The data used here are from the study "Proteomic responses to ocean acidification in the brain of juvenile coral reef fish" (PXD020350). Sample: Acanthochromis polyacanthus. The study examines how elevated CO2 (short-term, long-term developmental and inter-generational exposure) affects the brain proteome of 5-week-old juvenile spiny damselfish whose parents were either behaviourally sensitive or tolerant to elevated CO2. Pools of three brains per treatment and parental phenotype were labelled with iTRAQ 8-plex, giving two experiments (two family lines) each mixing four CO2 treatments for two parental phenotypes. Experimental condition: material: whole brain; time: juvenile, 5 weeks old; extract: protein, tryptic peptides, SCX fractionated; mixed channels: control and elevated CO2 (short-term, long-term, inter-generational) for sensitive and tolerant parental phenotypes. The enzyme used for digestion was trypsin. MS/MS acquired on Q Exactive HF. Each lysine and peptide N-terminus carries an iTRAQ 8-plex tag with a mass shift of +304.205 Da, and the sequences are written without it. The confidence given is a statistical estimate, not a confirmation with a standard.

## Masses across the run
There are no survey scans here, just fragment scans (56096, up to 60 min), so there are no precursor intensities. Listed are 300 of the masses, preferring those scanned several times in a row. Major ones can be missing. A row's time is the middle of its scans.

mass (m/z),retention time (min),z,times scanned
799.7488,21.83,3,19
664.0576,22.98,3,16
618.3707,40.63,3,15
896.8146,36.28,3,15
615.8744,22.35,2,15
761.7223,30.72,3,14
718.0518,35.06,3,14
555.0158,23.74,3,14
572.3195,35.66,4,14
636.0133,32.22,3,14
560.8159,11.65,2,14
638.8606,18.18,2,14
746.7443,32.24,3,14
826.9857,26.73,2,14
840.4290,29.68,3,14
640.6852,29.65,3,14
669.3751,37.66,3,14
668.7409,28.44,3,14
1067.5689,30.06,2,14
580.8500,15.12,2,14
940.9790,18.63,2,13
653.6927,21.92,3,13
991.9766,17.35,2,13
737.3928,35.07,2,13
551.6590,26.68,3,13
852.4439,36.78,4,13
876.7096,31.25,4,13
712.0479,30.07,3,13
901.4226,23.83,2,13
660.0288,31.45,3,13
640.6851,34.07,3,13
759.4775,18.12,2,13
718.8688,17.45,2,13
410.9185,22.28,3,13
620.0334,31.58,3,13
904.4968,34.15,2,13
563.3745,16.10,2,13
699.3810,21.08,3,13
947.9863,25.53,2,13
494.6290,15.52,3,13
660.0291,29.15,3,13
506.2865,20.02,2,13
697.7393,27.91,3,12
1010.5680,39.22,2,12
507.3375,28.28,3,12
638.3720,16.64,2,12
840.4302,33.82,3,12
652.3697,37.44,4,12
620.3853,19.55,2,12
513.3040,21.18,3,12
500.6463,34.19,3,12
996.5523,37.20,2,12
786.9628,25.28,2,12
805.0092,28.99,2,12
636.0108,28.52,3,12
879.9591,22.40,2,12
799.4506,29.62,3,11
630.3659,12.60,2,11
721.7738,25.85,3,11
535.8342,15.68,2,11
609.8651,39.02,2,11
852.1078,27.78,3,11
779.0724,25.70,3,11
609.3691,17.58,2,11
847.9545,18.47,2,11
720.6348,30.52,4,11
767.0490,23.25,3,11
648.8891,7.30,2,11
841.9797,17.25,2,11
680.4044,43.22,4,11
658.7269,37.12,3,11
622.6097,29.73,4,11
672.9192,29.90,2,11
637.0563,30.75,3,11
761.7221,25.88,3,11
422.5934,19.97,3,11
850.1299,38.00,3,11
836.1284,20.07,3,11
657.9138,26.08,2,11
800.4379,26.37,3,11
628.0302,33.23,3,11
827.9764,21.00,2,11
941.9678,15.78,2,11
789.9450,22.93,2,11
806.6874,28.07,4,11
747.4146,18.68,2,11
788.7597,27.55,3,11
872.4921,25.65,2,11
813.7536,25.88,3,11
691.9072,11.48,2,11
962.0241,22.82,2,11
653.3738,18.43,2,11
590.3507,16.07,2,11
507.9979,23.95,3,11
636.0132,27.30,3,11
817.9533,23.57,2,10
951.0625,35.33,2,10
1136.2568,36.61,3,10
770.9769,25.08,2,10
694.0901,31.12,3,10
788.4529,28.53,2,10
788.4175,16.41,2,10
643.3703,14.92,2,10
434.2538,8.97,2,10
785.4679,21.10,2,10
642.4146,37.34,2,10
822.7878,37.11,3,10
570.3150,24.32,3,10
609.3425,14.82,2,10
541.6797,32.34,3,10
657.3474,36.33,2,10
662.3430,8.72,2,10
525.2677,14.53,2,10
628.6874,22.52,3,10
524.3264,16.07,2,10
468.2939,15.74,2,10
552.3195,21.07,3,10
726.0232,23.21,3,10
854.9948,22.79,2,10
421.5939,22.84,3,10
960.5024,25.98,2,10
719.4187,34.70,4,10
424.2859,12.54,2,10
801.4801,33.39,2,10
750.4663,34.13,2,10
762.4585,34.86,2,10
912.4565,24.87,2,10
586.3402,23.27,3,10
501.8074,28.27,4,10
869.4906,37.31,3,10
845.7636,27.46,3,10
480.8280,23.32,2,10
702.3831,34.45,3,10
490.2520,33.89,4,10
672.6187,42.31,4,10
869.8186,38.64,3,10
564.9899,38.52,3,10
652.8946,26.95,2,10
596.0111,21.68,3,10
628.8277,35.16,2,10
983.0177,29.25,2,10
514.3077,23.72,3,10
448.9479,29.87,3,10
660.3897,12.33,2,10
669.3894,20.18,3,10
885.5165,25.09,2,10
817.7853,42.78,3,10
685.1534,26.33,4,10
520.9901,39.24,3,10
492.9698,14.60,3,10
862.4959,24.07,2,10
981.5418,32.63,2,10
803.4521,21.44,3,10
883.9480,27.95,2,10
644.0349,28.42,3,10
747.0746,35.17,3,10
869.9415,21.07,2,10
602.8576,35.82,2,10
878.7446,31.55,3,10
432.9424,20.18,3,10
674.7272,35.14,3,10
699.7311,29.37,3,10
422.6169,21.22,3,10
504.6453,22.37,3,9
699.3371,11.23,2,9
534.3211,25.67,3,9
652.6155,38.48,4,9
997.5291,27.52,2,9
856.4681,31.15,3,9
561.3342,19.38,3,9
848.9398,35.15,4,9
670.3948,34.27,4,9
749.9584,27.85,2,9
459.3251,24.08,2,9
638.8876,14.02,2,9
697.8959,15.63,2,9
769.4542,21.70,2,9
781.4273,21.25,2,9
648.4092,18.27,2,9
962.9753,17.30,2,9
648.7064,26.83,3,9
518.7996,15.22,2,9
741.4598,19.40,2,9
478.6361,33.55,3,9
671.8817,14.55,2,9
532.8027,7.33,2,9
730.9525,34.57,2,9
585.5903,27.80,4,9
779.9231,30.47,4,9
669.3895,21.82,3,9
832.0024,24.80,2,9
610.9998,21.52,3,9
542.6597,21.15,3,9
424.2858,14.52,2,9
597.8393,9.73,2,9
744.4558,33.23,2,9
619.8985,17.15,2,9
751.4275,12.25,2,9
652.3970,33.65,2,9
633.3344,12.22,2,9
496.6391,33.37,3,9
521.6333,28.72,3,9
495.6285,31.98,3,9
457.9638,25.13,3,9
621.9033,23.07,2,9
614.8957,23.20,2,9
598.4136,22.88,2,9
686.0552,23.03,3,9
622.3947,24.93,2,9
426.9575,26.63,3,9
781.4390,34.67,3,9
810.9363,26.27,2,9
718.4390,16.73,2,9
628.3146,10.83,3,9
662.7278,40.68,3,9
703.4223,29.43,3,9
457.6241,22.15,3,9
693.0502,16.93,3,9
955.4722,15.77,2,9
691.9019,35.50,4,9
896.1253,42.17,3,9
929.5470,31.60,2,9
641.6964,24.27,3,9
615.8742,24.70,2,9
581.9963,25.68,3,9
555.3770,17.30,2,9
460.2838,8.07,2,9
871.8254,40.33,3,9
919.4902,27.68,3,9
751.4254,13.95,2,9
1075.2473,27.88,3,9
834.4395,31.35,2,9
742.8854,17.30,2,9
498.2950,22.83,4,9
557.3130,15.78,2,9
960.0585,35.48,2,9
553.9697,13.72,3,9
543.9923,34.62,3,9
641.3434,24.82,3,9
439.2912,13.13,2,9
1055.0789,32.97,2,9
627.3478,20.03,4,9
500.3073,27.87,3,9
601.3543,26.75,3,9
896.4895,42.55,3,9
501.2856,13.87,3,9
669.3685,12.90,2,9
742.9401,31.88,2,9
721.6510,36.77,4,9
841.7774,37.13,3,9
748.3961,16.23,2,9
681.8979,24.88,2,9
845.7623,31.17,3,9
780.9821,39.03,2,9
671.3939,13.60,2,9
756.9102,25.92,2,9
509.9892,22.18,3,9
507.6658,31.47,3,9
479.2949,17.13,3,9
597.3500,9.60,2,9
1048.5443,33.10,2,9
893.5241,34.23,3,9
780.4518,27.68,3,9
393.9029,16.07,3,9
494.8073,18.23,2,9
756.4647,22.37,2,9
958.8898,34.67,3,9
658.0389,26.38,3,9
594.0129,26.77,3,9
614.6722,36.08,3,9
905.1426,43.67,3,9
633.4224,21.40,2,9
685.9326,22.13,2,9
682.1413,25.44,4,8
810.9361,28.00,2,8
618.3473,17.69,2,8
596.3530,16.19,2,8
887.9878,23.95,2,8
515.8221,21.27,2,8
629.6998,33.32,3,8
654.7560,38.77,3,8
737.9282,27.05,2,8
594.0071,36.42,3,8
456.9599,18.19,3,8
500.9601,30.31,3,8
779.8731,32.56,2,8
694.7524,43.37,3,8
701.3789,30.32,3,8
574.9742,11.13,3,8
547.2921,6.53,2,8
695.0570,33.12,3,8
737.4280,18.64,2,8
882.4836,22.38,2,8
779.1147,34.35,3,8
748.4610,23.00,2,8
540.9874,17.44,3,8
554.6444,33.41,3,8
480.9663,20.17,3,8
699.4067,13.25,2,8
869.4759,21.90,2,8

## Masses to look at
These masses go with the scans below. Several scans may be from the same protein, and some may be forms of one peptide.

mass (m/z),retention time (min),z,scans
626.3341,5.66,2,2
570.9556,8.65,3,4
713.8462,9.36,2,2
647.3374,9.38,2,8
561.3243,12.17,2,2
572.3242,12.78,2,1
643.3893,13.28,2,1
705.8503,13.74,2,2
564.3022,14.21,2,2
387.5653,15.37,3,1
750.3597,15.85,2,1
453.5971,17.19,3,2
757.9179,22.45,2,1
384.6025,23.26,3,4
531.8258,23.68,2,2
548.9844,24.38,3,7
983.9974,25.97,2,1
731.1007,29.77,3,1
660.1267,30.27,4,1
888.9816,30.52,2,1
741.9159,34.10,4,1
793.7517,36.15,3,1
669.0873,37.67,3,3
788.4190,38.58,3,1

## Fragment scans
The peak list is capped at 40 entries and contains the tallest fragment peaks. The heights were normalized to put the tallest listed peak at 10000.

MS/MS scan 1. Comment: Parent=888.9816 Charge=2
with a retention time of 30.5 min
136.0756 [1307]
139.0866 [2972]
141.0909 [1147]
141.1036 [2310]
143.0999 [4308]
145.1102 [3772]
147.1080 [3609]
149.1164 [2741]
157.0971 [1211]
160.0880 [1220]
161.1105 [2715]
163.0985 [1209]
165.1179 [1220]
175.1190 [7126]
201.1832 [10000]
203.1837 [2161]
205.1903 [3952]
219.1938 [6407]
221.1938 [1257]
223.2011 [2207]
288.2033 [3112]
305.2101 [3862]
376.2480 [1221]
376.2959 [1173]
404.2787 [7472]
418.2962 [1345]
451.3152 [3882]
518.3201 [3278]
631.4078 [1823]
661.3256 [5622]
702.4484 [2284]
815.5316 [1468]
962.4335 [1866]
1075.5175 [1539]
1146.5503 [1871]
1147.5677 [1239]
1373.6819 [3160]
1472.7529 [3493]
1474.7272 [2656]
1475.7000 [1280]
Candidate peptides:
1. VNLAIWDTAGQER - high
Protein: Ras-related protein Rab-21 (A0A3Q1G9Q9)
Peak annotations:
| m/z | ion |
|---|---|
| 175.1190 | y1+ |
| 661.3256 | y6+ |
| 962.4335 | y8+ |
| 1075.5175 | y9+ |
| 1146.5503 | y10+ |
| 1373.6819 | y12+ |
| 404.2787 | b1+ |
| 518.3201 | b2+ |
| 631.4078 | b3+ |
| 702.4484 | b4+ |
| 815.5316 | b5+ |
| 305.2101 | cleaved tag |

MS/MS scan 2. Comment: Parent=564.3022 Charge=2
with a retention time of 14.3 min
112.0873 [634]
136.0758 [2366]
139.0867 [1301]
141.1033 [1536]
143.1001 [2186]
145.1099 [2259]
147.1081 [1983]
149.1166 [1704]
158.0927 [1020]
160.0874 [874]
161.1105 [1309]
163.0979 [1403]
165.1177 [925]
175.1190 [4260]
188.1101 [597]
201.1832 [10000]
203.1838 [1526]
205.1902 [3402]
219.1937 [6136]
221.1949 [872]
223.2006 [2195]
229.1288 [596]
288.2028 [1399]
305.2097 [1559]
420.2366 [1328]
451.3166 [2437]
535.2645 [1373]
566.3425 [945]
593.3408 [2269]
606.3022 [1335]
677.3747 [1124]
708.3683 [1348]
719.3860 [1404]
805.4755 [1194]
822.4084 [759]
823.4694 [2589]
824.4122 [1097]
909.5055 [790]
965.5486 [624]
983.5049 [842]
Candidate peptides:
1. DDALYAR - high
Protein: Gamma-aminobutyric acid receptor subunit beta-2 (A0A3Q1GAH5)
Peak annotations:
| m/z | ion |
|---|---|
| 175.1190 | y1+ |
| 593.3408 | y5+ |
| 708.3683 | y6+ |
| 420.2366 | b1+ |
| 535.2645 | b2+ |
| 606.3022 | b3+ |
| 719.3860 | b4+ |
| 158.0927 | y1-NH3+ |
| 229.1288 | y2-NH3+ |
| 112.0873 | imm R-NH3 |
| 136.0758 | imm Y |
| 305.2097 | cleaved tag |

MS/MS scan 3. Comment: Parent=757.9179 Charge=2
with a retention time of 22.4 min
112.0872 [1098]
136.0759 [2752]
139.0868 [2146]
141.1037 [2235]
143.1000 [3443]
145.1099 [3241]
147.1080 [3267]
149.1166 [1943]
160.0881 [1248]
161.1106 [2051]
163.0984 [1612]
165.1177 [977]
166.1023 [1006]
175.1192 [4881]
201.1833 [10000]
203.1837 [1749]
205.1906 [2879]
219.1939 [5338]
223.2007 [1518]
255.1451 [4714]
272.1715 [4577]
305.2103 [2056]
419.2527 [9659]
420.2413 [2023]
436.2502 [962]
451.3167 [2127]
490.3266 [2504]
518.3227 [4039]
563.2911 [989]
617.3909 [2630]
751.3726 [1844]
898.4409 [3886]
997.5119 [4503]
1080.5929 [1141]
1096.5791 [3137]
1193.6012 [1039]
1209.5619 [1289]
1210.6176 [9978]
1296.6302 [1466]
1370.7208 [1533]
Candidate peptides:
1. NVVFSTGAYPR - high
Protein: Gamma-aminobutyric acid receptor subunit beta-2 (A0A3Q1GAH5)
Peak annotations:
| m/z | ion |
|---|---|
| 175.1192 | y1+ |
| 272.1715 | y2+ |
| 563.2911 | y5+ |
| 751.3726 | y7+ |
| 898.4409 | y8+ |
| 997.5119 | y9+ |
| 1096.5791 | y10+ |
| 419.2527 | b1+ |
| 518.3227 | b2+ |
| 617.3909 | b3+ |
| 1080.5929 | b8+ |
| 255.1451 | y2-NH3+ |
| 490.3266 | a2+ |
| 112.0872 | imm R-NH3 |
| 136.0759 | imm Y |
| 305.2103 | cleaved tag |

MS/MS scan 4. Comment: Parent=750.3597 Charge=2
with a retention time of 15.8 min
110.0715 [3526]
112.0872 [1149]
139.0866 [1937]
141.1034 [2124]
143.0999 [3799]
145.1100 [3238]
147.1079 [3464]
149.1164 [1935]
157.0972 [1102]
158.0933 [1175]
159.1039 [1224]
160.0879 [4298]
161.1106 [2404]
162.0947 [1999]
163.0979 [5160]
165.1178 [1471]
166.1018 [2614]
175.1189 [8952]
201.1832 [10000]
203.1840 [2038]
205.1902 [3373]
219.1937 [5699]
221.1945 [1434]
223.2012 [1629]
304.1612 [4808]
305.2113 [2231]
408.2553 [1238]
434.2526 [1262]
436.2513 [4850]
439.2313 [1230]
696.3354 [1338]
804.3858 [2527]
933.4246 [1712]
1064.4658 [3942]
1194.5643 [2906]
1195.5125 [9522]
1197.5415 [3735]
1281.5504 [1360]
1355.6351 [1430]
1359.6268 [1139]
Candidate peptides:
1. MMETAQAEER - high
Protein: Ras-related protein Rab-21 (A0A3Q1G9Q9)
Peak annotations:
| m/z | ion |
|---|---|
| 175.1189 | y1+ |
| 304.1612 | y2+ |
| 804.3858 | y7+ |
| 933.4246 | y8+ |
| 1064.4658 | y9+ |
| 436.2513 | b1+ |
| 696.3354 | b3+ |
| 158.0933 | y1-NH3+ |
| 408.2553 | a1+ |
| 112.0872 | imm R-NH3 |
| 305.2113 | cleaved tag |

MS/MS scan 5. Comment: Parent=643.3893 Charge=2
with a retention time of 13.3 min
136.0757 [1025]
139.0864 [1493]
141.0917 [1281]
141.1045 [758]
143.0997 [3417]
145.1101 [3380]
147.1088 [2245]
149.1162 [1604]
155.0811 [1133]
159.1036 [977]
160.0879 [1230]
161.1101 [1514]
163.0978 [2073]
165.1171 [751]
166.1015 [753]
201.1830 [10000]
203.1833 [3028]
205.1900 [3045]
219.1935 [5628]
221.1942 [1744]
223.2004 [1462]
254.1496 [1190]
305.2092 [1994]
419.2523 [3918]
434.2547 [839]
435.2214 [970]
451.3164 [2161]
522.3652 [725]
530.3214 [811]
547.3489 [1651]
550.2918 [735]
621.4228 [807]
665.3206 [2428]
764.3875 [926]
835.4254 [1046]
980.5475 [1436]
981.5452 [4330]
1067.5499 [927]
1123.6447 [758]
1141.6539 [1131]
Candidate peptides: not identified

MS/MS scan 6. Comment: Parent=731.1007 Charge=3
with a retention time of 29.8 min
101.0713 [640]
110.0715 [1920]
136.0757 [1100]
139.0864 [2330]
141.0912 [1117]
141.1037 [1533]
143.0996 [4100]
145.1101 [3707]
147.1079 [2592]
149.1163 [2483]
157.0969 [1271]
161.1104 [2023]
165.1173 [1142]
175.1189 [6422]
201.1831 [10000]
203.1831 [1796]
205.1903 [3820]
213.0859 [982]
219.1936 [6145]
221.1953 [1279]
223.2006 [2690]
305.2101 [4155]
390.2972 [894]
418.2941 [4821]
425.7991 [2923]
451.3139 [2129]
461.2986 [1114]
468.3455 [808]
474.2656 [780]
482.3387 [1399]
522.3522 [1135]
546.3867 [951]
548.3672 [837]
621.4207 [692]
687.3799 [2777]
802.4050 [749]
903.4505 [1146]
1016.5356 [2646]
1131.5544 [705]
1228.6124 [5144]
Candidate peptides:
1. IKIPDLTDVNAIDR - high
Protein: a variant or close relative of Gamma-aminobutyric acid receptor subunit beta-2 (A0A3Q1GAH5)
Peak annotations:
| m/z | ion |
|---|---|
| 175.1189 | y1+ |
| 474.2656 | y4+ |
| 687.3799 | y6+ |
| 802.4050 | y7+ |
| 903.4505 | y8+ |
| 1016.5356 | y9+ |
| 1131.5544 | y10+ |
| 1228.6124 | y11+ |
| 418.2941 | b1+ |
| 425.7991 | b2++ |
| 482.3387 | b3++ |
| 522.3522 | b4-NH3++ |
| 390.2972 | a1+ |
| 305.2101 | cleaved tag |

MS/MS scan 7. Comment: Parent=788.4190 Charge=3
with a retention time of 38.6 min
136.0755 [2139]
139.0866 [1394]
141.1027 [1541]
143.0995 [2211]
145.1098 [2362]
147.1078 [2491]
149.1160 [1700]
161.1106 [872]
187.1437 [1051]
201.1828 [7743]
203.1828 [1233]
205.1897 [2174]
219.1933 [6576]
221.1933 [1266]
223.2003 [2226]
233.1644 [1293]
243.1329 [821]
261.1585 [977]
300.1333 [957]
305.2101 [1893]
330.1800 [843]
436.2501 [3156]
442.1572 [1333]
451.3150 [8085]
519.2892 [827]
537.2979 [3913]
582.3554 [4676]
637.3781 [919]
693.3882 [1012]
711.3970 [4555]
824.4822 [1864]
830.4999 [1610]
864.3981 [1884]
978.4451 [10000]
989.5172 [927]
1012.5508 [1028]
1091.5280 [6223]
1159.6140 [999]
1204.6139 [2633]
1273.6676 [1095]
Candidate peptides:
1. MTPDDNILFSTLEMK - high
Protein: Gamma-aminobutyric acid receptor subunit beta-2 (A0A3Q1GAH5)
Peak annotations:
| m/z | ion |
|---|---|
| 451.3150 | y1+ |
| 582.3554 | y2+ |
| 711.3970 | y3+ |
| 824.4822 | y4+ |
| 1012.5508 | y6+ |
| 436.2501 | b1+ |
| 537.2979 | b2+ |
| 864.3981 | b5+ |
| 978.4451 | b6+ |
| 1091.5280 | b7+ |
| 1204.6139 | b8+ |
| 693.3882 | y3-H2O+ |
| 519.2892 | b2-H2O+ |
| 233.1644 | int LF-CO |
| 243.1329 | int LE |
| 261.1585 | int LF |
| 442.1572 | int PDDN |
| 305.2101 | cleaved tag |

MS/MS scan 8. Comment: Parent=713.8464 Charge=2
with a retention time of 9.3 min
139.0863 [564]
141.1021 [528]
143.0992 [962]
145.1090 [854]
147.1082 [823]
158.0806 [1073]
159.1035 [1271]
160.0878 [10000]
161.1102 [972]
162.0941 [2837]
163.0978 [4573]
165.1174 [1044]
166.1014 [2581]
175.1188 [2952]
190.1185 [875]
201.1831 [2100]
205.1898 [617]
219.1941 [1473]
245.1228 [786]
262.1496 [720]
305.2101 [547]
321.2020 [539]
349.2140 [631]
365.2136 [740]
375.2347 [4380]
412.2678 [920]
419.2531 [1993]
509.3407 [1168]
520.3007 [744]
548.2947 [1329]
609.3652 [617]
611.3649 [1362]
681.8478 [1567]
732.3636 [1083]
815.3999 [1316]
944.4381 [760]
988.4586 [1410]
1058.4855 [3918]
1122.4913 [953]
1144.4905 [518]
Candidate peptides:
1. NEM[Oxidation]GGAGDLSR - high
Protein: Gamma-aminobutyric acid receptor subunit beta-2 (A0A3Q1GAH5)
Peak annotations:
| m/z | ion |
|---|---|
| 175.1188 | y1+ |
| 262.1496 | y2+ |
| 375.2347 | y3+ |
| 732.3636 | y8+ |
| 419.2531 | b1+ |
| 548.2947 | b2+ |
| 245.1228 | y2-NH3+ |
| 815.3999 | y9-CH4SO+ |
| 944.4381 | y10-CH4SO+ |
| 988.4586 | b8-CH4SO+ |
| 520.3007 | a2+ |
| 681.8478 | prec-CH4SO++ |
| 305.2101 | cleaved tag |

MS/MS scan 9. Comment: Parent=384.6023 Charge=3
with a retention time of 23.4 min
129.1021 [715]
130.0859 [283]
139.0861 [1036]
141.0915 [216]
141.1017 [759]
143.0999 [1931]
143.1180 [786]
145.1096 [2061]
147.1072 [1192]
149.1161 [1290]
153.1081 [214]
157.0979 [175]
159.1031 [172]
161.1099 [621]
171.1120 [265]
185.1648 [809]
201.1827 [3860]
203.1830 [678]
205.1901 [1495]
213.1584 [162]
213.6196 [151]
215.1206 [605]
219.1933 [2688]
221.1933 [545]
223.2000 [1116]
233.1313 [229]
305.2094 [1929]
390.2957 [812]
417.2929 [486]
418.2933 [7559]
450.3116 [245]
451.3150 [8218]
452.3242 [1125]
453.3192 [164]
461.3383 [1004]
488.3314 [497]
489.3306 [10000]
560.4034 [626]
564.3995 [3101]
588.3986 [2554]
Candidate peptides: not identified

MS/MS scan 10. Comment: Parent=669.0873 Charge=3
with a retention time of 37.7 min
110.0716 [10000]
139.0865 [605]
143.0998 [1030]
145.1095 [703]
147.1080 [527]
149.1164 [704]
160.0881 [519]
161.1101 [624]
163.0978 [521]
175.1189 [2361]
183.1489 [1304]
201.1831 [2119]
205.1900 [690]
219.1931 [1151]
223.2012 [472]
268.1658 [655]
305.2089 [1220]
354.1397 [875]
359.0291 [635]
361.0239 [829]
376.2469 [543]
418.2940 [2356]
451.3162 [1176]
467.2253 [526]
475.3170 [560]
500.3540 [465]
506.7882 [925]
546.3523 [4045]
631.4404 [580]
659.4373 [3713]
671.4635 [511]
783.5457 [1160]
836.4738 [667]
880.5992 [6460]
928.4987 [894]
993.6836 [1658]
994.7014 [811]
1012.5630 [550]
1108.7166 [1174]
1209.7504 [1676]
Candidate peptides:
1. IQLHTDLPLGLVLIR - high
Protein: Inositol polyphosphate-5-phosphatase F (A0A3Q1FA19)
Peak annotations:
| m/z | ion |
|---|---|
| 175.1189 | y1+ |
| 500.3540 | y4+ |
| 783.5457 | y7+ |
| 880.5992 | y8+ |
| 993.6836 | y9+ |
| 1108.7166 | y10+ |
| 1209.7504 | y11+ |
| 418.2940 | b1+ |
| 546.3523 | b2+ |
| 659.4373 | b3+ |
| 1012.5630 | b6+ |
| 506.7882 | b6++ |
| 631.4404 | a3+ |
| 268.1658 | int PLG |
| 354.1397 | int HTD |
| 467.2253 | int LHTD |
| 110.0716 | imm H |
| 305.2089 | cleaved tag |

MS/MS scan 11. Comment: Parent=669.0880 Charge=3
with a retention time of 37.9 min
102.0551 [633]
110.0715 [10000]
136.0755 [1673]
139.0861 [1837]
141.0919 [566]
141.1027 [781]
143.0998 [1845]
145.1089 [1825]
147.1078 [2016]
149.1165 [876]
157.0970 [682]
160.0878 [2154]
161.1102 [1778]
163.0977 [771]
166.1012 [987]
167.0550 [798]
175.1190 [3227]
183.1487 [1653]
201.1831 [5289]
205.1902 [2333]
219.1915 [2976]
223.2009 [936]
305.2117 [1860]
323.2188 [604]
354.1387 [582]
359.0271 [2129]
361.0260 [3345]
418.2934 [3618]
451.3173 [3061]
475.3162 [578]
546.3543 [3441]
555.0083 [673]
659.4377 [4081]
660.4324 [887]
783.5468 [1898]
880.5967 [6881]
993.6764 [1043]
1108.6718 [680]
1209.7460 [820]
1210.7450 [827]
The same precursor as scan 10 and at about the same time. Recurring here: that scan's b1+, b2+, b3+, y1+, y7+, y8+, y9+ and y11+.
Candidate peptides:
1. IQLHTDLPLGLVLIR - high
Protein: Inositol polyphosphate-5-phosphatase F (A0A3Q1FA19)
Peak annotations:
| m/z | ion |
|---|---|
| 175.1190 | y1+ |
| 783.5468 | y7+ |
| 880.5967 | y8+ |
| 993.6764 | y9+ |
| 1209.7460 | y11+ |
| 418.2934 | b1+ |
| 546.3543 | b2+ |
| 659.4377 | b3+ |
| 354.1387 | int HTD |
| 110.0715 | imm H |
| 305.2117 | cleaved tag |
| 1210.7450 | y11+ iso1 |

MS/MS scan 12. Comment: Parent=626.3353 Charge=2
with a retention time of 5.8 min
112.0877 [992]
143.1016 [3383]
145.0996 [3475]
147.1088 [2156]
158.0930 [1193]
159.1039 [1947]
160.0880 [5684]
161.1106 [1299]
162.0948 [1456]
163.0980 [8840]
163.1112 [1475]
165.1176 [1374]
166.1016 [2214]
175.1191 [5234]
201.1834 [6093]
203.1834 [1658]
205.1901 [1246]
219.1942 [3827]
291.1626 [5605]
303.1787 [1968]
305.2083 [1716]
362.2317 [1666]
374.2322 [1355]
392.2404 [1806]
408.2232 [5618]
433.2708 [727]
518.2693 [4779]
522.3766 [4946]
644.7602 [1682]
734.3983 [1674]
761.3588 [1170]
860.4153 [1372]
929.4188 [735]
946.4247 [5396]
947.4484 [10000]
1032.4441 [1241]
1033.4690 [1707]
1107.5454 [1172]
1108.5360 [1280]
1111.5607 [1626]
Candidate peptides:
1. SVQDQSQR - high
Protein: Suppressor of cancer cell invasion (A0A3Q1GBA3)
Peak annotations:
| m/z | ion |
|---|---|
| 175.1191 | y1+ |
| 303.1787 | y2+ |
| 518.2693 | y4+ |
| 761.3588 | y6+ |
| 860.4153 | y7+ |
| 392.2404 | b1+ |
| 734.3983 | b4+ |
| 158.0930 | y1-NH3+ |
| 112.0877 | imm R-NH3 |

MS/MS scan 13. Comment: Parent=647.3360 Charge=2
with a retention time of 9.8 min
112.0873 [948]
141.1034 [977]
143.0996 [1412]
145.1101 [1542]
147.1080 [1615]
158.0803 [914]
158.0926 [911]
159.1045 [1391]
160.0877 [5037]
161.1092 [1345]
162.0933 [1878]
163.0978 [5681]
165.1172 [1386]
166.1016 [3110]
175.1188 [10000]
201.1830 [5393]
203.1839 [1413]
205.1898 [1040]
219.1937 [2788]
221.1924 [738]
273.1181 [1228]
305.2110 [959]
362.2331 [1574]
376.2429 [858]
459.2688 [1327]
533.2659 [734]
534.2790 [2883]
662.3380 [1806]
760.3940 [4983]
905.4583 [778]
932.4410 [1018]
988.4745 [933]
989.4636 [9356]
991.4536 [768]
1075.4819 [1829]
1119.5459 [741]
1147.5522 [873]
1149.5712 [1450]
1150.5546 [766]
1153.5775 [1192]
Candidate peptides:
1. GGDGAVSGVDR - high
Protein: Gamma-aminobutyric acid receptor subunit beta-2 (A0A3Q1GAH5)
Peak annotations:
| m/z | ion |
|---|---|
| 175.1188 | y1+ |
| 533.2659 | y5+ |
| 760.3940 | y8+ |
| 932.4410 | y10+ |
| 362.2331 | b1+ |
| 534.2790 | b3+ |
| 662.3380 | b5+ |
| 905.4583 | b8+ |
| 1119.5459 | b10+ |
| 158.0926 | y1-NH3+ |
| 273.1181 | y2-NH3+ |
| 112.0873 | imm R-NH3 |
| 305.2110 | cleaved tag |

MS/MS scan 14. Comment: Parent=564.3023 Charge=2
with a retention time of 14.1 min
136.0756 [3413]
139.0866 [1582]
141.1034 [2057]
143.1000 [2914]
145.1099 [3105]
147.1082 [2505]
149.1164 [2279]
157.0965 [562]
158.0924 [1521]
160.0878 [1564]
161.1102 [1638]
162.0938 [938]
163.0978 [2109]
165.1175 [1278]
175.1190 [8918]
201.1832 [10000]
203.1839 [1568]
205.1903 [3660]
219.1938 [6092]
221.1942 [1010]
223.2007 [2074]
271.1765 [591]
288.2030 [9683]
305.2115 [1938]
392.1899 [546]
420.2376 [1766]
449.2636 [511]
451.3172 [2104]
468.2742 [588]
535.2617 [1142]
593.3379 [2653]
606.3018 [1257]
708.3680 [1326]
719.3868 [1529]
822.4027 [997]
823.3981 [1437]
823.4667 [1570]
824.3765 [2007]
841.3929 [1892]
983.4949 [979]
The same precursor as scan 2 and at about the same time. The peaks in common include that scan's b1+, b2+, b3+, b4+, y1+, y5+ and y6+.
Candidate peptides:
1. DDALYAR - high
Protein: Gamma-aminobutyric acid receptor subunit beta-2 (A0A3Q1GAH5)
Peak annotations:
| m/z | ion |
|---|---|
| 175.1190 | y1+ |
| 593.3379 | y5+ |
| 708.3680 | y6+ |
| 420.2376 | b1+ |
| 535.2617 | b2+ |
| 606.3018 | b3+ |
| 719.3868 | b4+ |
| 158.0924 | y1-NH3+ |
| 392.1899 | y3-NH3+ |
| 136.0756 | imm Y |
| 305.2115 | cleaved tag |

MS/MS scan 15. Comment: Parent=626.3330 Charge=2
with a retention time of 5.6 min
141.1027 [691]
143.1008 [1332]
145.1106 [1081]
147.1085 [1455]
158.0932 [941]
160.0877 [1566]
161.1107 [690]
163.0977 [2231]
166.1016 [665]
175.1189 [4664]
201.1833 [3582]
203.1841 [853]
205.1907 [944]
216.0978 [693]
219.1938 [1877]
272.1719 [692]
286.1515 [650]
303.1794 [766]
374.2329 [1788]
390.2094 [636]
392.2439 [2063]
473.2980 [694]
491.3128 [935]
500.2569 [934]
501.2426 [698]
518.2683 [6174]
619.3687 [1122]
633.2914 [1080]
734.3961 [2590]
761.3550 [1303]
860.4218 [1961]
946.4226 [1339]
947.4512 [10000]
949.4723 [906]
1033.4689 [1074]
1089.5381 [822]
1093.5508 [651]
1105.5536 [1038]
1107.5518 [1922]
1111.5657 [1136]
The same precursor as scan 12 and at about the same time. The peaks in common include that scan's b1+, b4+, y1+, y2+, y4+, y6+ and y7+.
Candidate peptides:
1. SVQDQSQR - high
Protein: Suppressor of cancer cell invasion (A0A3Q1GBA3)
Peak annotations:
| m/z | ion |
|---|---|
| 175.1189 | y1+ |
| 303.1794 | y2+ |
| 390.2094 | y3+ |
| 518.2683 | y4+ |
| 633.2914 | y5+ |
| 761.3550 | y6+ |
| 860.4218 | y7+ |
| 392.2439 | b1+ |
| 491.3128 | b2+ |
| 619.3687 | b3+ |
| 734.3961 | b4+ |
| 158.0932 | y1-NH3+ |
| 286.1515 | y2-NH3+ |
| 500.2569 | y4-H2O+ |
| 501.2426 | y4-NH3+ |
| 473.2980 | b2-H2O+ |
| 216.0978 | int QS |

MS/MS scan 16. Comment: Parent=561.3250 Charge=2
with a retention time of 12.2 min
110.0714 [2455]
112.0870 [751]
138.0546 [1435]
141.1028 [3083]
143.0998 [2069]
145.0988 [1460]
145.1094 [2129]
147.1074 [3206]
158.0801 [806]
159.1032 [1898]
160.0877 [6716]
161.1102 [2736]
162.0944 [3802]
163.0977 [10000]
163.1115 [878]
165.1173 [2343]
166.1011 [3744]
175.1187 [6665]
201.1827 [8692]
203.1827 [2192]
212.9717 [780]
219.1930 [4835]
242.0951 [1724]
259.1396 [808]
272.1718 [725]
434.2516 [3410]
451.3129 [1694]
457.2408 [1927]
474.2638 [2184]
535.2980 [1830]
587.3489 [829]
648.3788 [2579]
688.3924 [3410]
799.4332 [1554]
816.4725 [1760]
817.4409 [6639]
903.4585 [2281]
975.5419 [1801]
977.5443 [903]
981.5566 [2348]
Candidate peptides:
1. ETLPTTR - medium
Protein: Cadherin-13 (A0A3Q1GTK6), if the peptide is right
Peak annotations:
| m/z | ion |
|---|---|
| 175.1187 | y1+ |
| 474.2638 | y4+ |
| 587.3489 | y5+ |
| 688.3924 | y6+ |
| 434.2516 | b1+ |
| 535.2980 | b2+ |
| 648.3788 | b3+ |
| 259.1396 | y2-NH3+ |
| 457.2408 | y4-NH3+ |
| 112.0870 | imm R-NH3 |

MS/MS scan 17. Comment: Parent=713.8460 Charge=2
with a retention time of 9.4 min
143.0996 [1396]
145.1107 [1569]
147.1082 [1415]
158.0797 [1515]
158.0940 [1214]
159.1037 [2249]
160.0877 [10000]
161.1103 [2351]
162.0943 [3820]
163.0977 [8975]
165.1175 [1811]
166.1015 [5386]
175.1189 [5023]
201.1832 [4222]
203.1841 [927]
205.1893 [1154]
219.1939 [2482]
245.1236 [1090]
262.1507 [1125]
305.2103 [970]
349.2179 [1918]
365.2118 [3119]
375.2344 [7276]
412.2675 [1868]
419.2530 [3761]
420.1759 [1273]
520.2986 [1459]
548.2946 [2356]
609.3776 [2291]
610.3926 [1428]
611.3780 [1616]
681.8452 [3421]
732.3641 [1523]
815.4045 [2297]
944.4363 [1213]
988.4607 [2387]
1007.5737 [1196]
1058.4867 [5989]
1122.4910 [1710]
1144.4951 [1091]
Same precursor as scan 8 and at about the same time. Shared peaks include scan 8's b1+, b2+, y1+, y2+, y3+ and y8+.
Candidate peptides:
1. NEM[Oxidation]GGAGDLSR - high
Protein: Gamma-aminobutyric acid receptor subunit beta-2 (A0A3Q1GAH5)
Peak annotations:
| m/z | ion |
|---|---|
| 175.1189 | y1+ |
| 262.1507 | y2+ |
| 375.2344 | y3+ |
| 732.3641 | y8+ |
| 419.2530 | b1+ |
| 548.2946 | b2+ |
| 158.0940 | y1-NH3+ |
| 245.1236 | y2-NH3+ |
| 815.4045 | y9-CH4SO+ |
| 944.4363 | y10-CH4SO+ |
| 988.4607 | b8-CH4SO+ |
| 520.2986 | a2+ |
| 681.8452 | prec-CH4SO++ |
| 305.2103 | cleaved tag |

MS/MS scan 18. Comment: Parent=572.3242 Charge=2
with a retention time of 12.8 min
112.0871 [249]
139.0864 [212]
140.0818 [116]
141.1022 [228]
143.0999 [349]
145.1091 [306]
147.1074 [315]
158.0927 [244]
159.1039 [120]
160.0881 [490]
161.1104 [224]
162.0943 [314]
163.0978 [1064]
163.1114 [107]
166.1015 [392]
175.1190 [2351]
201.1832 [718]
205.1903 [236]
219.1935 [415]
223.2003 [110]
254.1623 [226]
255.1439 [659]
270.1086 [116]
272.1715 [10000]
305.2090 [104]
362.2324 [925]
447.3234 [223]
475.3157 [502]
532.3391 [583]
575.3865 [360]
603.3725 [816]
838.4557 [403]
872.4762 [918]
Candidate peptides:
1. GLGAPGDPR - high
Protein: Gamma-aminobutyric acid receptor subunit beta-2 (A0A3Q1GAH5)
Peak annotations:
| m/z | ion |
|---|---|
| 175.1190 | y1+ |
| 272.1715 | y2+ |
| 362.2324 | b1+ |
| 475.3157 | b2+ |
| 532.3391 | b3+ |
| 603.3725 | b4+ |
| 872.4762 | b7+ |
| 158.0927 | y1-NH3+ |
| 254.1623 | y2-H2O+ |
| 255.1439 | y2-NH3+ |
| 447.3234 | a2+ |
| 270.1086 | int PGD |
| 112.0871 | imm R-NH3 |

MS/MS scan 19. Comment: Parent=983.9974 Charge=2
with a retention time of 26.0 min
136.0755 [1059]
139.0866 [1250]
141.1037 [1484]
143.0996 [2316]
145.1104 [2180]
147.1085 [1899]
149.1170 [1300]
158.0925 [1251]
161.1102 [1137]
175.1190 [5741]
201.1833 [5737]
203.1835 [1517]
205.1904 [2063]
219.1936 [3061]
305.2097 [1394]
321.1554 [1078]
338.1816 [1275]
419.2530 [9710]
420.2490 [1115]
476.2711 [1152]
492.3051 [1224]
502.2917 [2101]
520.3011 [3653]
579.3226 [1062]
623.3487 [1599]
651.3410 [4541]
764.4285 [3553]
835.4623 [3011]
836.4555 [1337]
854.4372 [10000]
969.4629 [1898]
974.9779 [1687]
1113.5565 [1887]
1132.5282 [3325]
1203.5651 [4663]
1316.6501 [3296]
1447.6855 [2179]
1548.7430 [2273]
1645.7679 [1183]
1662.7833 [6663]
Candidate peptides:
1. NTMLAYDSSTLQYR - high
Protein: Gamma-aminobutyric acid receptor subunit beta-2 (A0A3Q1GAH5)
Peak annotations:
| m/z | ion |
|---|---|
| 175.1190 | y1+ |
| 338.1816 | y2+ |
| 579.3226 | y4+ |
| 854.4372 | y7+ |
| 969.4629 | y8+ |
| 1132.5282 | y9+ |
| 1203.5651 | y10+ |
| 1316.6501 | y11+ |
| 1447.6855 | y12+ |
| 1548.7430 | y13+ |
| 419.2530 | b1+ |
| 520.3011 | b2+ |
| 651.3410 | b3+ |
| 764.4285 | b4+ |
| 835.4623 | b5+ |
| 1113.5565 | b7+ |
| 158.0925 | y1-NH3+ |
| 321.1554 | y2-NH3+ |
| 502.2917 | b2-H2O+ |
| 492.3051 | a2+ |
| 623.3487 | a3+ |
| 136.0755 | imm Y |

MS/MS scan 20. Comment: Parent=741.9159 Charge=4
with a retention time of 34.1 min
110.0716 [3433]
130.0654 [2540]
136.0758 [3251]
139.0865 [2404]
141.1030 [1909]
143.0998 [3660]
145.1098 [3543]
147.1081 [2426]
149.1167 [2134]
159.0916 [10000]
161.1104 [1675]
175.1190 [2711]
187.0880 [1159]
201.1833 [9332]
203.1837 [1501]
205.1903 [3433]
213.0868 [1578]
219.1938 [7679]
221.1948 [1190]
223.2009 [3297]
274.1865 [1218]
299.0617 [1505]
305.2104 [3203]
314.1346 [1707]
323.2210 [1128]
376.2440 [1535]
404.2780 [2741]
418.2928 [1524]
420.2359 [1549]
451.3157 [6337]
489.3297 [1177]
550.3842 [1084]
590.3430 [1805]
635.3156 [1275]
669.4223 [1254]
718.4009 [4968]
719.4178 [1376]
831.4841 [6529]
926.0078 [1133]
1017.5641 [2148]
Candidate peptides:
1. VADQLWVPDTYFLNDKK - fairly high
Protein: Gamma-aminobutyric acid receptor subunit beta-2 (A0A3Q1GAH5)
Peak annotations:
| m/z | ion |
|---|---|
| 451.3157 | y1+ |
| 404.2780 | b1+ |
| 590.3430 | b3+ |
| 718.4009 | b4+ |
| 831.4841 | b5+ |
| 1017.5641 | b6+ |
| 314.1346 | int PDT |
| 136.0758 | imm Y |
| 159.0916 | imm W |
| 305.2104 | cleaved tag |

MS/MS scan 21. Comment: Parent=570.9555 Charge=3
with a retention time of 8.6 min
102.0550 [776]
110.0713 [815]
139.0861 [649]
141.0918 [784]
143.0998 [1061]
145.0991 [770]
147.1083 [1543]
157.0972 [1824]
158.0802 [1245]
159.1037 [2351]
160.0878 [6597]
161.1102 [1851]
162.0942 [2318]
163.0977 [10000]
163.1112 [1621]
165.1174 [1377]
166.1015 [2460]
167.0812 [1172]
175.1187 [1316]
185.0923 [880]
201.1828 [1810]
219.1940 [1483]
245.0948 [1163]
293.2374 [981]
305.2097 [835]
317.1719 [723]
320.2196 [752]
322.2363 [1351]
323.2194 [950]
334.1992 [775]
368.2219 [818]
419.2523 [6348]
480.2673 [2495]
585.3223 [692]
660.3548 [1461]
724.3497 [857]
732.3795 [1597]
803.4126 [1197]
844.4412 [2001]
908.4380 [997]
Candidate peptides: unknown

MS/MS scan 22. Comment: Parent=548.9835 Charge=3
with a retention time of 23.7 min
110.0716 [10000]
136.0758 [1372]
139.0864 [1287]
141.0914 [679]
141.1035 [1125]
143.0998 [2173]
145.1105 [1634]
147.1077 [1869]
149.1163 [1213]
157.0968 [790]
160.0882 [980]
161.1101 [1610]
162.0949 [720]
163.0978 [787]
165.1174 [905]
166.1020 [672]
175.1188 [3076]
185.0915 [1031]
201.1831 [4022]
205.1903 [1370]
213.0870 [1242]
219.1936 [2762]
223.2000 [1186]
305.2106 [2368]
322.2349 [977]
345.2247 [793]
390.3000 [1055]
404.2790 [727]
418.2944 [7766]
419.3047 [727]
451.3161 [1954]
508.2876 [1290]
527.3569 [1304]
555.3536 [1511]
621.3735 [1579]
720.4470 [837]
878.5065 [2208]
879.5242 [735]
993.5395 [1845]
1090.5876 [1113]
Candidate peptides:
1. LHPDGTVLYGLR - high
Protein: Gamma-aminobutyric acid receptor subunit beta-2 (A0A3Q1GAH5)
Peak annotations:
| m/z | ion |
|---|---|
| 175.1188 | y1+ |
| 345.2247 | y3+ |
| 508.2876 | y4+ |
| 621.3735 | y5+ |
| 720.4470 | y6+ |
| 878.5065 | y8+ |
| 993.5395 | y9+ |
| 1090.5876 | y10+ |
| 418.2944 | b1+ |
| 555.3536 | b2+ |
| 390.3000 | a1+ |
| 527.3569 | a2+ |
| 185.0915 | int PD-CO |
| 213.0870 | int PD |
| 110.0716 | imm H |
| 136.0758 | imm Y |
| 305.2106 | cleaved tag |

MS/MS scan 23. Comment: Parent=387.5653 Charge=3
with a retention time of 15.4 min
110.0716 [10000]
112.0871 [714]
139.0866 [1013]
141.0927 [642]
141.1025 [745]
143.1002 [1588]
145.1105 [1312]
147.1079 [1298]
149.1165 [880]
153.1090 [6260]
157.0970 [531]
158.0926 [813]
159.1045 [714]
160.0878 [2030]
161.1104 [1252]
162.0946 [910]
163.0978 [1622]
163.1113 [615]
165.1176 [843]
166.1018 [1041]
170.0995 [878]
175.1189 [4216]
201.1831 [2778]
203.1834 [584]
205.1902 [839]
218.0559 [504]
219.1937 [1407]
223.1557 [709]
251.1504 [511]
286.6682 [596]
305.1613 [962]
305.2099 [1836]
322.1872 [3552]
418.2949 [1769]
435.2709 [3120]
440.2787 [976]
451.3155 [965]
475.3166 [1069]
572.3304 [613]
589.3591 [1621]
Candidate peptides:
1. AVNHLFR - low
2. LGNHIFR - very low
Peak annotations under the best match:
| m/z | ion |
|---|---|
| 175.1189 | y1+ |
| 322.1872 | y2+ |
| 435.2709 | y3+ |
| 572.3304 | y4+ |
| 286.6682 | y4++ |
| 475.3166 | b2+ |
| 589.3591 | b3+ |
| 158.0926 | y1-NH3+ |
| 305.1613 | y2-NH3+ |
| 223.1557 | int HL-CO |
| 251.1504 | int HL |
| 110.0716 | imm H |
| 112.0871 | imm R-NH3 |
| 305.2099 | cleaved tag |

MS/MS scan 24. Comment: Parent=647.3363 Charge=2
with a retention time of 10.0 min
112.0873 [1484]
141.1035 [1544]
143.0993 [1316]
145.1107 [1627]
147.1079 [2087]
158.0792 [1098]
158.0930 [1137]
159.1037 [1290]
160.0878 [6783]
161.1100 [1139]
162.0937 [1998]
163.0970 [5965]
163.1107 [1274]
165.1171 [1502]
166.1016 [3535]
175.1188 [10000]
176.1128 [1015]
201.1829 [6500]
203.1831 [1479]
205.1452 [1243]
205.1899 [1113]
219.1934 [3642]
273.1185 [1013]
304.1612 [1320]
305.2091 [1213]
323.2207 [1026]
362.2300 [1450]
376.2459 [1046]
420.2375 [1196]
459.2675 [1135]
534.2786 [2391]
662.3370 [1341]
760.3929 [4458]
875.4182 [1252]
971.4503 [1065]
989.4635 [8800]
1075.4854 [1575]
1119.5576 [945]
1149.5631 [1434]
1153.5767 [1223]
The same precursor as scan 13 and at about the same time. The peaks in common include that scan's b1+, b3+, b5+, b10+, y1+ and y8+.
Candidate peptides:
1. GGDGAVSGVDR - high
Protein: Gamma-aminobutyric acid receptor subunit beta-2 (A0A3Q1GAH5)
Peak annotations:
| m/z | ion |
|---|---|
| 175.1188 | y1+ |
| 760.3929 | y8+ |
| 875.4182 | y9+ |
| 362.2300 | b1+ |
| 534.2786 | b3+ |
| 662.3370 | b5+ |
| 1119.5576 | b10+ |
| 158.0930 | y1-NH3+ |
| 273.1185 | y2-NH3+ |
| 112.0873 | imm R-NH3 |
| 305.2091 | cleaved tag |

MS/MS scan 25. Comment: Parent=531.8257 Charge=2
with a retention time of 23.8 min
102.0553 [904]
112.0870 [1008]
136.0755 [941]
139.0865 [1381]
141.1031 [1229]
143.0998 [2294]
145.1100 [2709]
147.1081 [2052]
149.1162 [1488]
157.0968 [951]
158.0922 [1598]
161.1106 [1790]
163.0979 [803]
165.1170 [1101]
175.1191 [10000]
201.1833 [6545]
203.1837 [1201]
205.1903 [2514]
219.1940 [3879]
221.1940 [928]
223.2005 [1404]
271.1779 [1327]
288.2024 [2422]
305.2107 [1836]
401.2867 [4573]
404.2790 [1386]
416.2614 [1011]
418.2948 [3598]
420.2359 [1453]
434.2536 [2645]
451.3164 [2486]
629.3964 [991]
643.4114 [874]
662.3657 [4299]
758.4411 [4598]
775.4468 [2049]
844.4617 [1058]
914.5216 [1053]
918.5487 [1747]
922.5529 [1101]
Candidate peptides: not identified

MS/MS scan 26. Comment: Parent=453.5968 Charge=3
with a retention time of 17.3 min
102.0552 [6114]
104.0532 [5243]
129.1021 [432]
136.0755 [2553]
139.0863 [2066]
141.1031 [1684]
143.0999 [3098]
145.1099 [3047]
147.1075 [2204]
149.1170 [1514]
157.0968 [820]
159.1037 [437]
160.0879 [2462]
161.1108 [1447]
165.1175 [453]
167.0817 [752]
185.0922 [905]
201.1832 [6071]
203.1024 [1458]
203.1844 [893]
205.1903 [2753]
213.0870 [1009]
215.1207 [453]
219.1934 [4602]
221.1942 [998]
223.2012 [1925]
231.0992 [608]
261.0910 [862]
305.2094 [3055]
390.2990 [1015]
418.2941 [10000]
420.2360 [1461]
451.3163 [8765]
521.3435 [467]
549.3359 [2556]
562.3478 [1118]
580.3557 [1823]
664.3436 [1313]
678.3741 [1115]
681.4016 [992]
Candidate peptides: unknown

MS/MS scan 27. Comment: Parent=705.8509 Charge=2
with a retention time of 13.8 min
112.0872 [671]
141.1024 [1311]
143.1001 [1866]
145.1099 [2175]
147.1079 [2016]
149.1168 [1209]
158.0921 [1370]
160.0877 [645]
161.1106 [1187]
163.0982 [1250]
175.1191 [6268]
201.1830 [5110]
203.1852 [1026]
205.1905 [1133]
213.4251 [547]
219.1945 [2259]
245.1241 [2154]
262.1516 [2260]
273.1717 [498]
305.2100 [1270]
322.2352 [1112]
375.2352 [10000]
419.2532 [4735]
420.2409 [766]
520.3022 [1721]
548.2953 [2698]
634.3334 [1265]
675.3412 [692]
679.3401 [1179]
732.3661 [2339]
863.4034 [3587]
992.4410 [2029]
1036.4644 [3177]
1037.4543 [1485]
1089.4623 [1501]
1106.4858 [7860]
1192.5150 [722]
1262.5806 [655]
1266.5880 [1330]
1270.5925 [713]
Compared with scan 17, the neutral mass is about 15.99 Da lighter. Shared peaks include scan 17's b1+, b2+, y1+, y2+, y3+ and y8+.
Candidate peptides:
1. NEMGGAGDLSR - high
Protein: Gamma-aminobutyric acid receptor subunit beta-2 (A0A3Q1GAH5)
Peak annotations:
| m/z | ion |
|---|---|
| 175.1191 | y1+ |
| 262.1516 | y2+ |
| 375.2352 | y3+ |
| 675.3412 | y7+ |
| 732.3661 | y8+ |
| 863.4034 | y9+ |
| 992.4410 | y10+ |
| 419.2532 | b1+ |
| 548.2953 | b2+ |
| 679.3401 | b3+ |
| 1036.4644 | b8+ |
| 158.0921 | y1-NH3+ |
| 245.1241 | y2-NH3+ |
| 520.3022 | a2+ |
| 112.0872 | imm R-NH3 |
| 305.2100 | cleaved tag |

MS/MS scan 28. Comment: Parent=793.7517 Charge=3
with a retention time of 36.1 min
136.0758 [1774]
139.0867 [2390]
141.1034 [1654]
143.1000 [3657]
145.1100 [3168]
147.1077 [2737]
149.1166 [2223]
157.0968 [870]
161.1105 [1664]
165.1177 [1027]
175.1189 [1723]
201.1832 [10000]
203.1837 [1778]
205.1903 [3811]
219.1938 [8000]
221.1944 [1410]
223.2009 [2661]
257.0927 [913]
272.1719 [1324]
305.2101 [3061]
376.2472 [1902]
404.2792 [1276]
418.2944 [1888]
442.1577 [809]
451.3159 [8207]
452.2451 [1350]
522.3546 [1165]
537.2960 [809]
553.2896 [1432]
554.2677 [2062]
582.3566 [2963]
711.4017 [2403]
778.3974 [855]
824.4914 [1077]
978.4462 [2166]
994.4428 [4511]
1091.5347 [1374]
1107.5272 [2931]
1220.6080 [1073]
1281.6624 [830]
Relative to scan 7, this peptide measures about 16.00 Da heavier. Recurring here: that scan's y1+, y2+, y3+ and y4+. Shifted by that mass: that scan's b1+ to 452.2451, b2+ to 553.2896, b6+ to 994.4428, b7+ to 1107.5272, b8+ to 1220.6080.
Candidate peptides:
1. M[Oxidation]TPDDNILFSTLEMK - high
Protein: Gamma-aminobutyric acid receptor subunit beta-2 (A0A3Q1GAH5)
Peak annotations:
| m/z | ion |
|---|---|
| 451.3159 | y1+ |
| 582.3566 | y2+ |
| 711.4017 | y3+ |
| 824.4914 | y4+ |
| 452.2451 | b1+ |
| 553.2896 | b2+ |
| 994.4428 | b6+ |
| 1107.5272 | b7+ |
| 1220.6080 | b8+ |
| 442.1577 | int PDDN |
| 305.2101 | cleaved tag |

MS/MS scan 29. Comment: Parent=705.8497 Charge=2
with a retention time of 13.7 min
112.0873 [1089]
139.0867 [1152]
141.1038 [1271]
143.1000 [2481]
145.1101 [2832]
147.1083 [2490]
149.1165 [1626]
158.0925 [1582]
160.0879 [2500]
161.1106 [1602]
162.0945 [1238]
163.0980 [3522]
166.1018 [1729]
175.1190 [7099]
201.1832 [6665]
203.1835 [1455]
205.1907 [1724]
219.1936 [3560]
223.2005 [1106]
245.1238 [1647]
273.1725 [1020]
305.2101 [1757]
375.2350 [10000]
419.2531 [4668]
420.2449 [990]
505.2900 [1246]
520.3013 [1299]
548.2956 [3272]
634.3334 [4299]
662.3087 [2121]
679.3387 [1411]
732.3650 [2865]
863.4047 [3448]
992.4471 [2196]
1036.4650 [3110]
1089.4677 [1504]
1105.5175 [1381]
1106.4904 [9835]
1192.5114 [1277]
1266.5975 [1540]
The same precursor as scan 27 and at about the same time. The peaks in common include scan 27's b2+, b3+, b8+, y1+, y3+, y8+, y9+ and y10+.
Candidate peptides:
1. NEMGGAGDLSR - high
Protein: Gamma-aminobutyric acid receptor subunit beta-2 (A0A3Q1GAH5)
Peak annotations:
| m/z | ion |
|---|---|
| 175.1190 | y1+ |
| 375.2350 | y3+ |
| 732.3650 | y8+ |
| 863.4047 | y9+ |
| 992.4471 | y10+ |
| 419.2531 | b1+ |
| 548.2956 | b2+ |
| 679.3387 | b3+ |
| 1036.4650 | b8+ |
| 158.0925 | y1-NH3+ |
| 245.1238 | y2-NH3+ |
| 662.3087 | b3-NH3+ |
| 520.3013 | a2+ |
| 112.0873 | imm R-NH3 |
| 305.2101 | cleaved tag |

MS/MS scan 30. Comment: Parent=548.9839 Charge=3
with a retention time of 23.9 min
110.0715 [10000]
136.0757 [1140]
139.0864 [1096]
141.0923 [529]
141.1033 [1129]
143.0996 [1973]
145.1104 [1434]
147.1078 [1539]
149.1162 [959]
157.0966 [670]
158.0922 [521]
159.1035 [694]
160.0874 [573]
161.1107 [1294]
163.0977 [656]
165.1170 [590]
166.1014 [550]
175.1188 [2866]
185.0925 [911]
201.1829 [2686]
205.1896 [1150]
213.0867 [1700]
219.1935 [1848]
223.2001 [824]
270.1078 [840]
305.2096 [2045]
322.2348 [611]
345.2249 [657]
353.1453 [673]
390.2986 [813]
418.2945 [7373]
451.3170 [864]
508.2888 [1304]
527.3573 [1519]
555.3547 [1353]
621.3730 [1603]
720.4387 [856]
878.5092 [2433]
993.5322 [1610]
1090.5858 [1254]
The same precursor as scan 22 and at about the same time. Recurring here: that scan's y1+, y3+, y4+, y5+, y6+, y8+, y9+ and y10+.
Candidate peptides:
1. LHPDGTVLYGLR - high
Protein: Gamma-aminobutyric acid receptor subunit beta-2 (A0A3Q1GAH5)
Peak annotations:
| m/z | ion |
|---|---|
| 175.1188 | y1+ |
| 345.2249 | y3+ |
| 508.2888 | y4+ |
| 621.3730 | y5+ |
| 720.4387 | y6+ |
| 878.5092 | y8+ |
| 993.5322 | y9+ |
| 1090.5858 | y10+ |
| 418.2945 | b1+ |
| 555.3547 | b2+ |
| 158.0922 | y1-NH3+ |
| 390.2986 | a1+ |
| 527.3573 | a2+ |
| 185.0925 | int PD-CO |
| 213.0867 | int PD |
| 270.1078 | int PDG |
| 110.0715 | imm H |
| 136.0757 | imm Y |
| 305.2096 | cleaved tag |

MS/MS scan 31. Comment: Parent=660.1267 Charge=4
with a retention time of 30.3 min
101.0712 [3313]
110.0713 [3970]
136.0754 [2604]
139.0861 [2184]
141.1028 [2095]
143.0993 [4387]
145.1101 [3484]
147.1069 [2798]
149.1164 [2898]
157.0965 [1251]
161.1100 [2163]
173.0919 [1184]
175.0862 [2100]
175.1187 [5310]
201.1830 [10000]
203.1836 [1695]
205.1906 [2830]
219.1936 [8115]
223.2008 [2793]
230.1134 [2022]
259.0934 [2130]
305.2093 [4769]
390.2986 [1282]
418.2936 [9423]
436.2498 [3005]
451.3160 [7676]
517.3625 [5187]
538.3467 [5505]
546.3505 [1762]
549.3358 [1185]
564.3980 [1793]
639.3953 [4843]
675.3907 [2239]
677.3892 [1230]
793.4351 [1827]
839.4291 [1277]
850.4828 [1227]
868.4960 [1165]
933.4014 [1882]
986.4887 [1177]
Candidate peptides:
1. MLQALEREPVNLATQTSK - fairly high
Protein: Suppressor of cancer cell invasion (A0A3Q1GBA3)
Peak annotations:
| m/z | ion |
|---|---|
| 451.3160 | y1+ |
| 538.3467 | y2+ |
| 639.3953 | y3+ |
| 868.4960 | y5+ |
| 436.2498 | b1+ |
| 549.3358 | b2+ |
| 677.3892 | b3+ |
| 793.4351 | b11++ |
| 850.4828 | y5-H2O+ |
| 101.0712 | imm Q |
| 305.2093 | cleaved tag |

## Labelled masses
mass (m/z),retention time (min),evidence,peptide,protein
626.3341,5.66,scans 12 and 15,SVQDQSQR,Suppressor of cancer cell invasion (A0A3Q1GBA3)
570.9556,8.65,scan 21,unknown,-
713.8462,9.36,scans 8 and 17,NEM[Oxidation]GGAGDLSR,Gamma-aminobutyric acid receptor subunit beta-2 (A0A3Q1GAH5)
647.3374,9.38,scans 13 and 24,GGDGAVSGVDR,Gamma-aminobutyric acid receptor subunit beta-2 (A0A3Q1GAH5)
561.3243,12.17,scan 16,ETLPTTR (uncertain),"Cadherin-13 (A0A3Q1GTK6), if the peptide is right"
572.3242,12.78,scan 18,GLGAPGDPR,Gamma-aminobutyric acid receptor subunit beta-2 (A0A3Q1GAH5)
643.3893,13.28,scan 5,unknown,-
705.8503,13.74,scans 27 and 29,NEMGGAGDLSR,Gamma-aminobutyric acid receptor subunit beta-2 (A0A3Q1GAH5)
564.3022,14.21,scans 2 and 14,DDALYAR,Gamma-aminobutyric acid receptor subunit beta-2 (A0A3Q1GAH5)
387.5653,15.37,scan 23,AVNHLFR (only a guess),-
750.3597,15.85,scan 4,MMETAQAEER,Ras-related protein Rab-21 (A0A3Q1G9Q9)
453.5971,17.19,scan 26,unknown,-
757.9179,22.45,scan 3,NVVFSTGAYPR,Gamma-aminobutyric acid receptor subunit beta-2 (A0A3Q1GAH5)
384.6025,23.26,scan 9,unknown,-
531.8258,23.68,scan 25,unknown,-
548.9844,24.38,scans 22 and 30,LHPDGTVLYGLR,Gamma-aminobutyric acid receptor subunit beta-2 (A0A3Q1GAH5)
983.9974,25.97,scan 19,NTMLAYDSSTLQYR,Gamma-aminobutyric acid receptor subunit beta-2 (A0A3Q1GAH5)
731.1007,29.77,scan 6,IKIPDLTDVNAIDR,a variant or close relative of Gamma-aminobutyric acid receptor subunit beta-2 (A0A3Q1GAH5)
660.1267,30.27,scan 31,MLQALEREPVNLATQTSK,Suppressor of cancer cell invasion (A0A3Q1GBA3)
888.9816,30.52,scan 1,VNLAIWDTAGQER,Ras-related protein Rab-21 (A0A3Q1G9Q9)
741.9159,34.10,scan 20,VADQLWVPDTYFLNDKK,Gamma-aminobutyric acid receptor subunit beta-2 (A0A3Q1GAH5)
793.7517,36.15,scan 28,M[Oxidation]TPDDNILFSTLEMK,Gamma-aminobutyric acid receptor subunit beta-2 (A0A3Q1GAH5)
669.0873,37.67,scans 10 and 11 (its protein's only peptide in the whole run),IQLHTDLPLGLVLIR,Inositol polyphosphate-5-phosphatase F (A0A3Q1FA19) (rests on one peptide)
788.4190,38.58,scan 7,MTPDDNILFSTLEMK,Gamma-aminobutyric acid receptor subunit beta-2 (A0A3Q1GAH5)

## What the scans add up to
- Scans 1 and 4: 2 peptides of Ras-related protein Rab-21 (A0A3Q1G9Q9). These scans cover residues 67-79 and 179-188 of its 223 residues.
- Scans 2, 3, 6, 7, 8, 13, 14, 17, 18, 19, 20, 22, 24, 27, 28, 29 and 30: 10 peptides of Gamma-aminobutyric acid receptor subunit beta-2 (A0A3Q1GAH5) or of its close relatives.
- Scans 12, 15 and 31: 2 peptides of Suppressor of cancer cell invasion (A0A3Q1GBA3). These scans cover residues 229-246 and 393-400 of its 535 residues.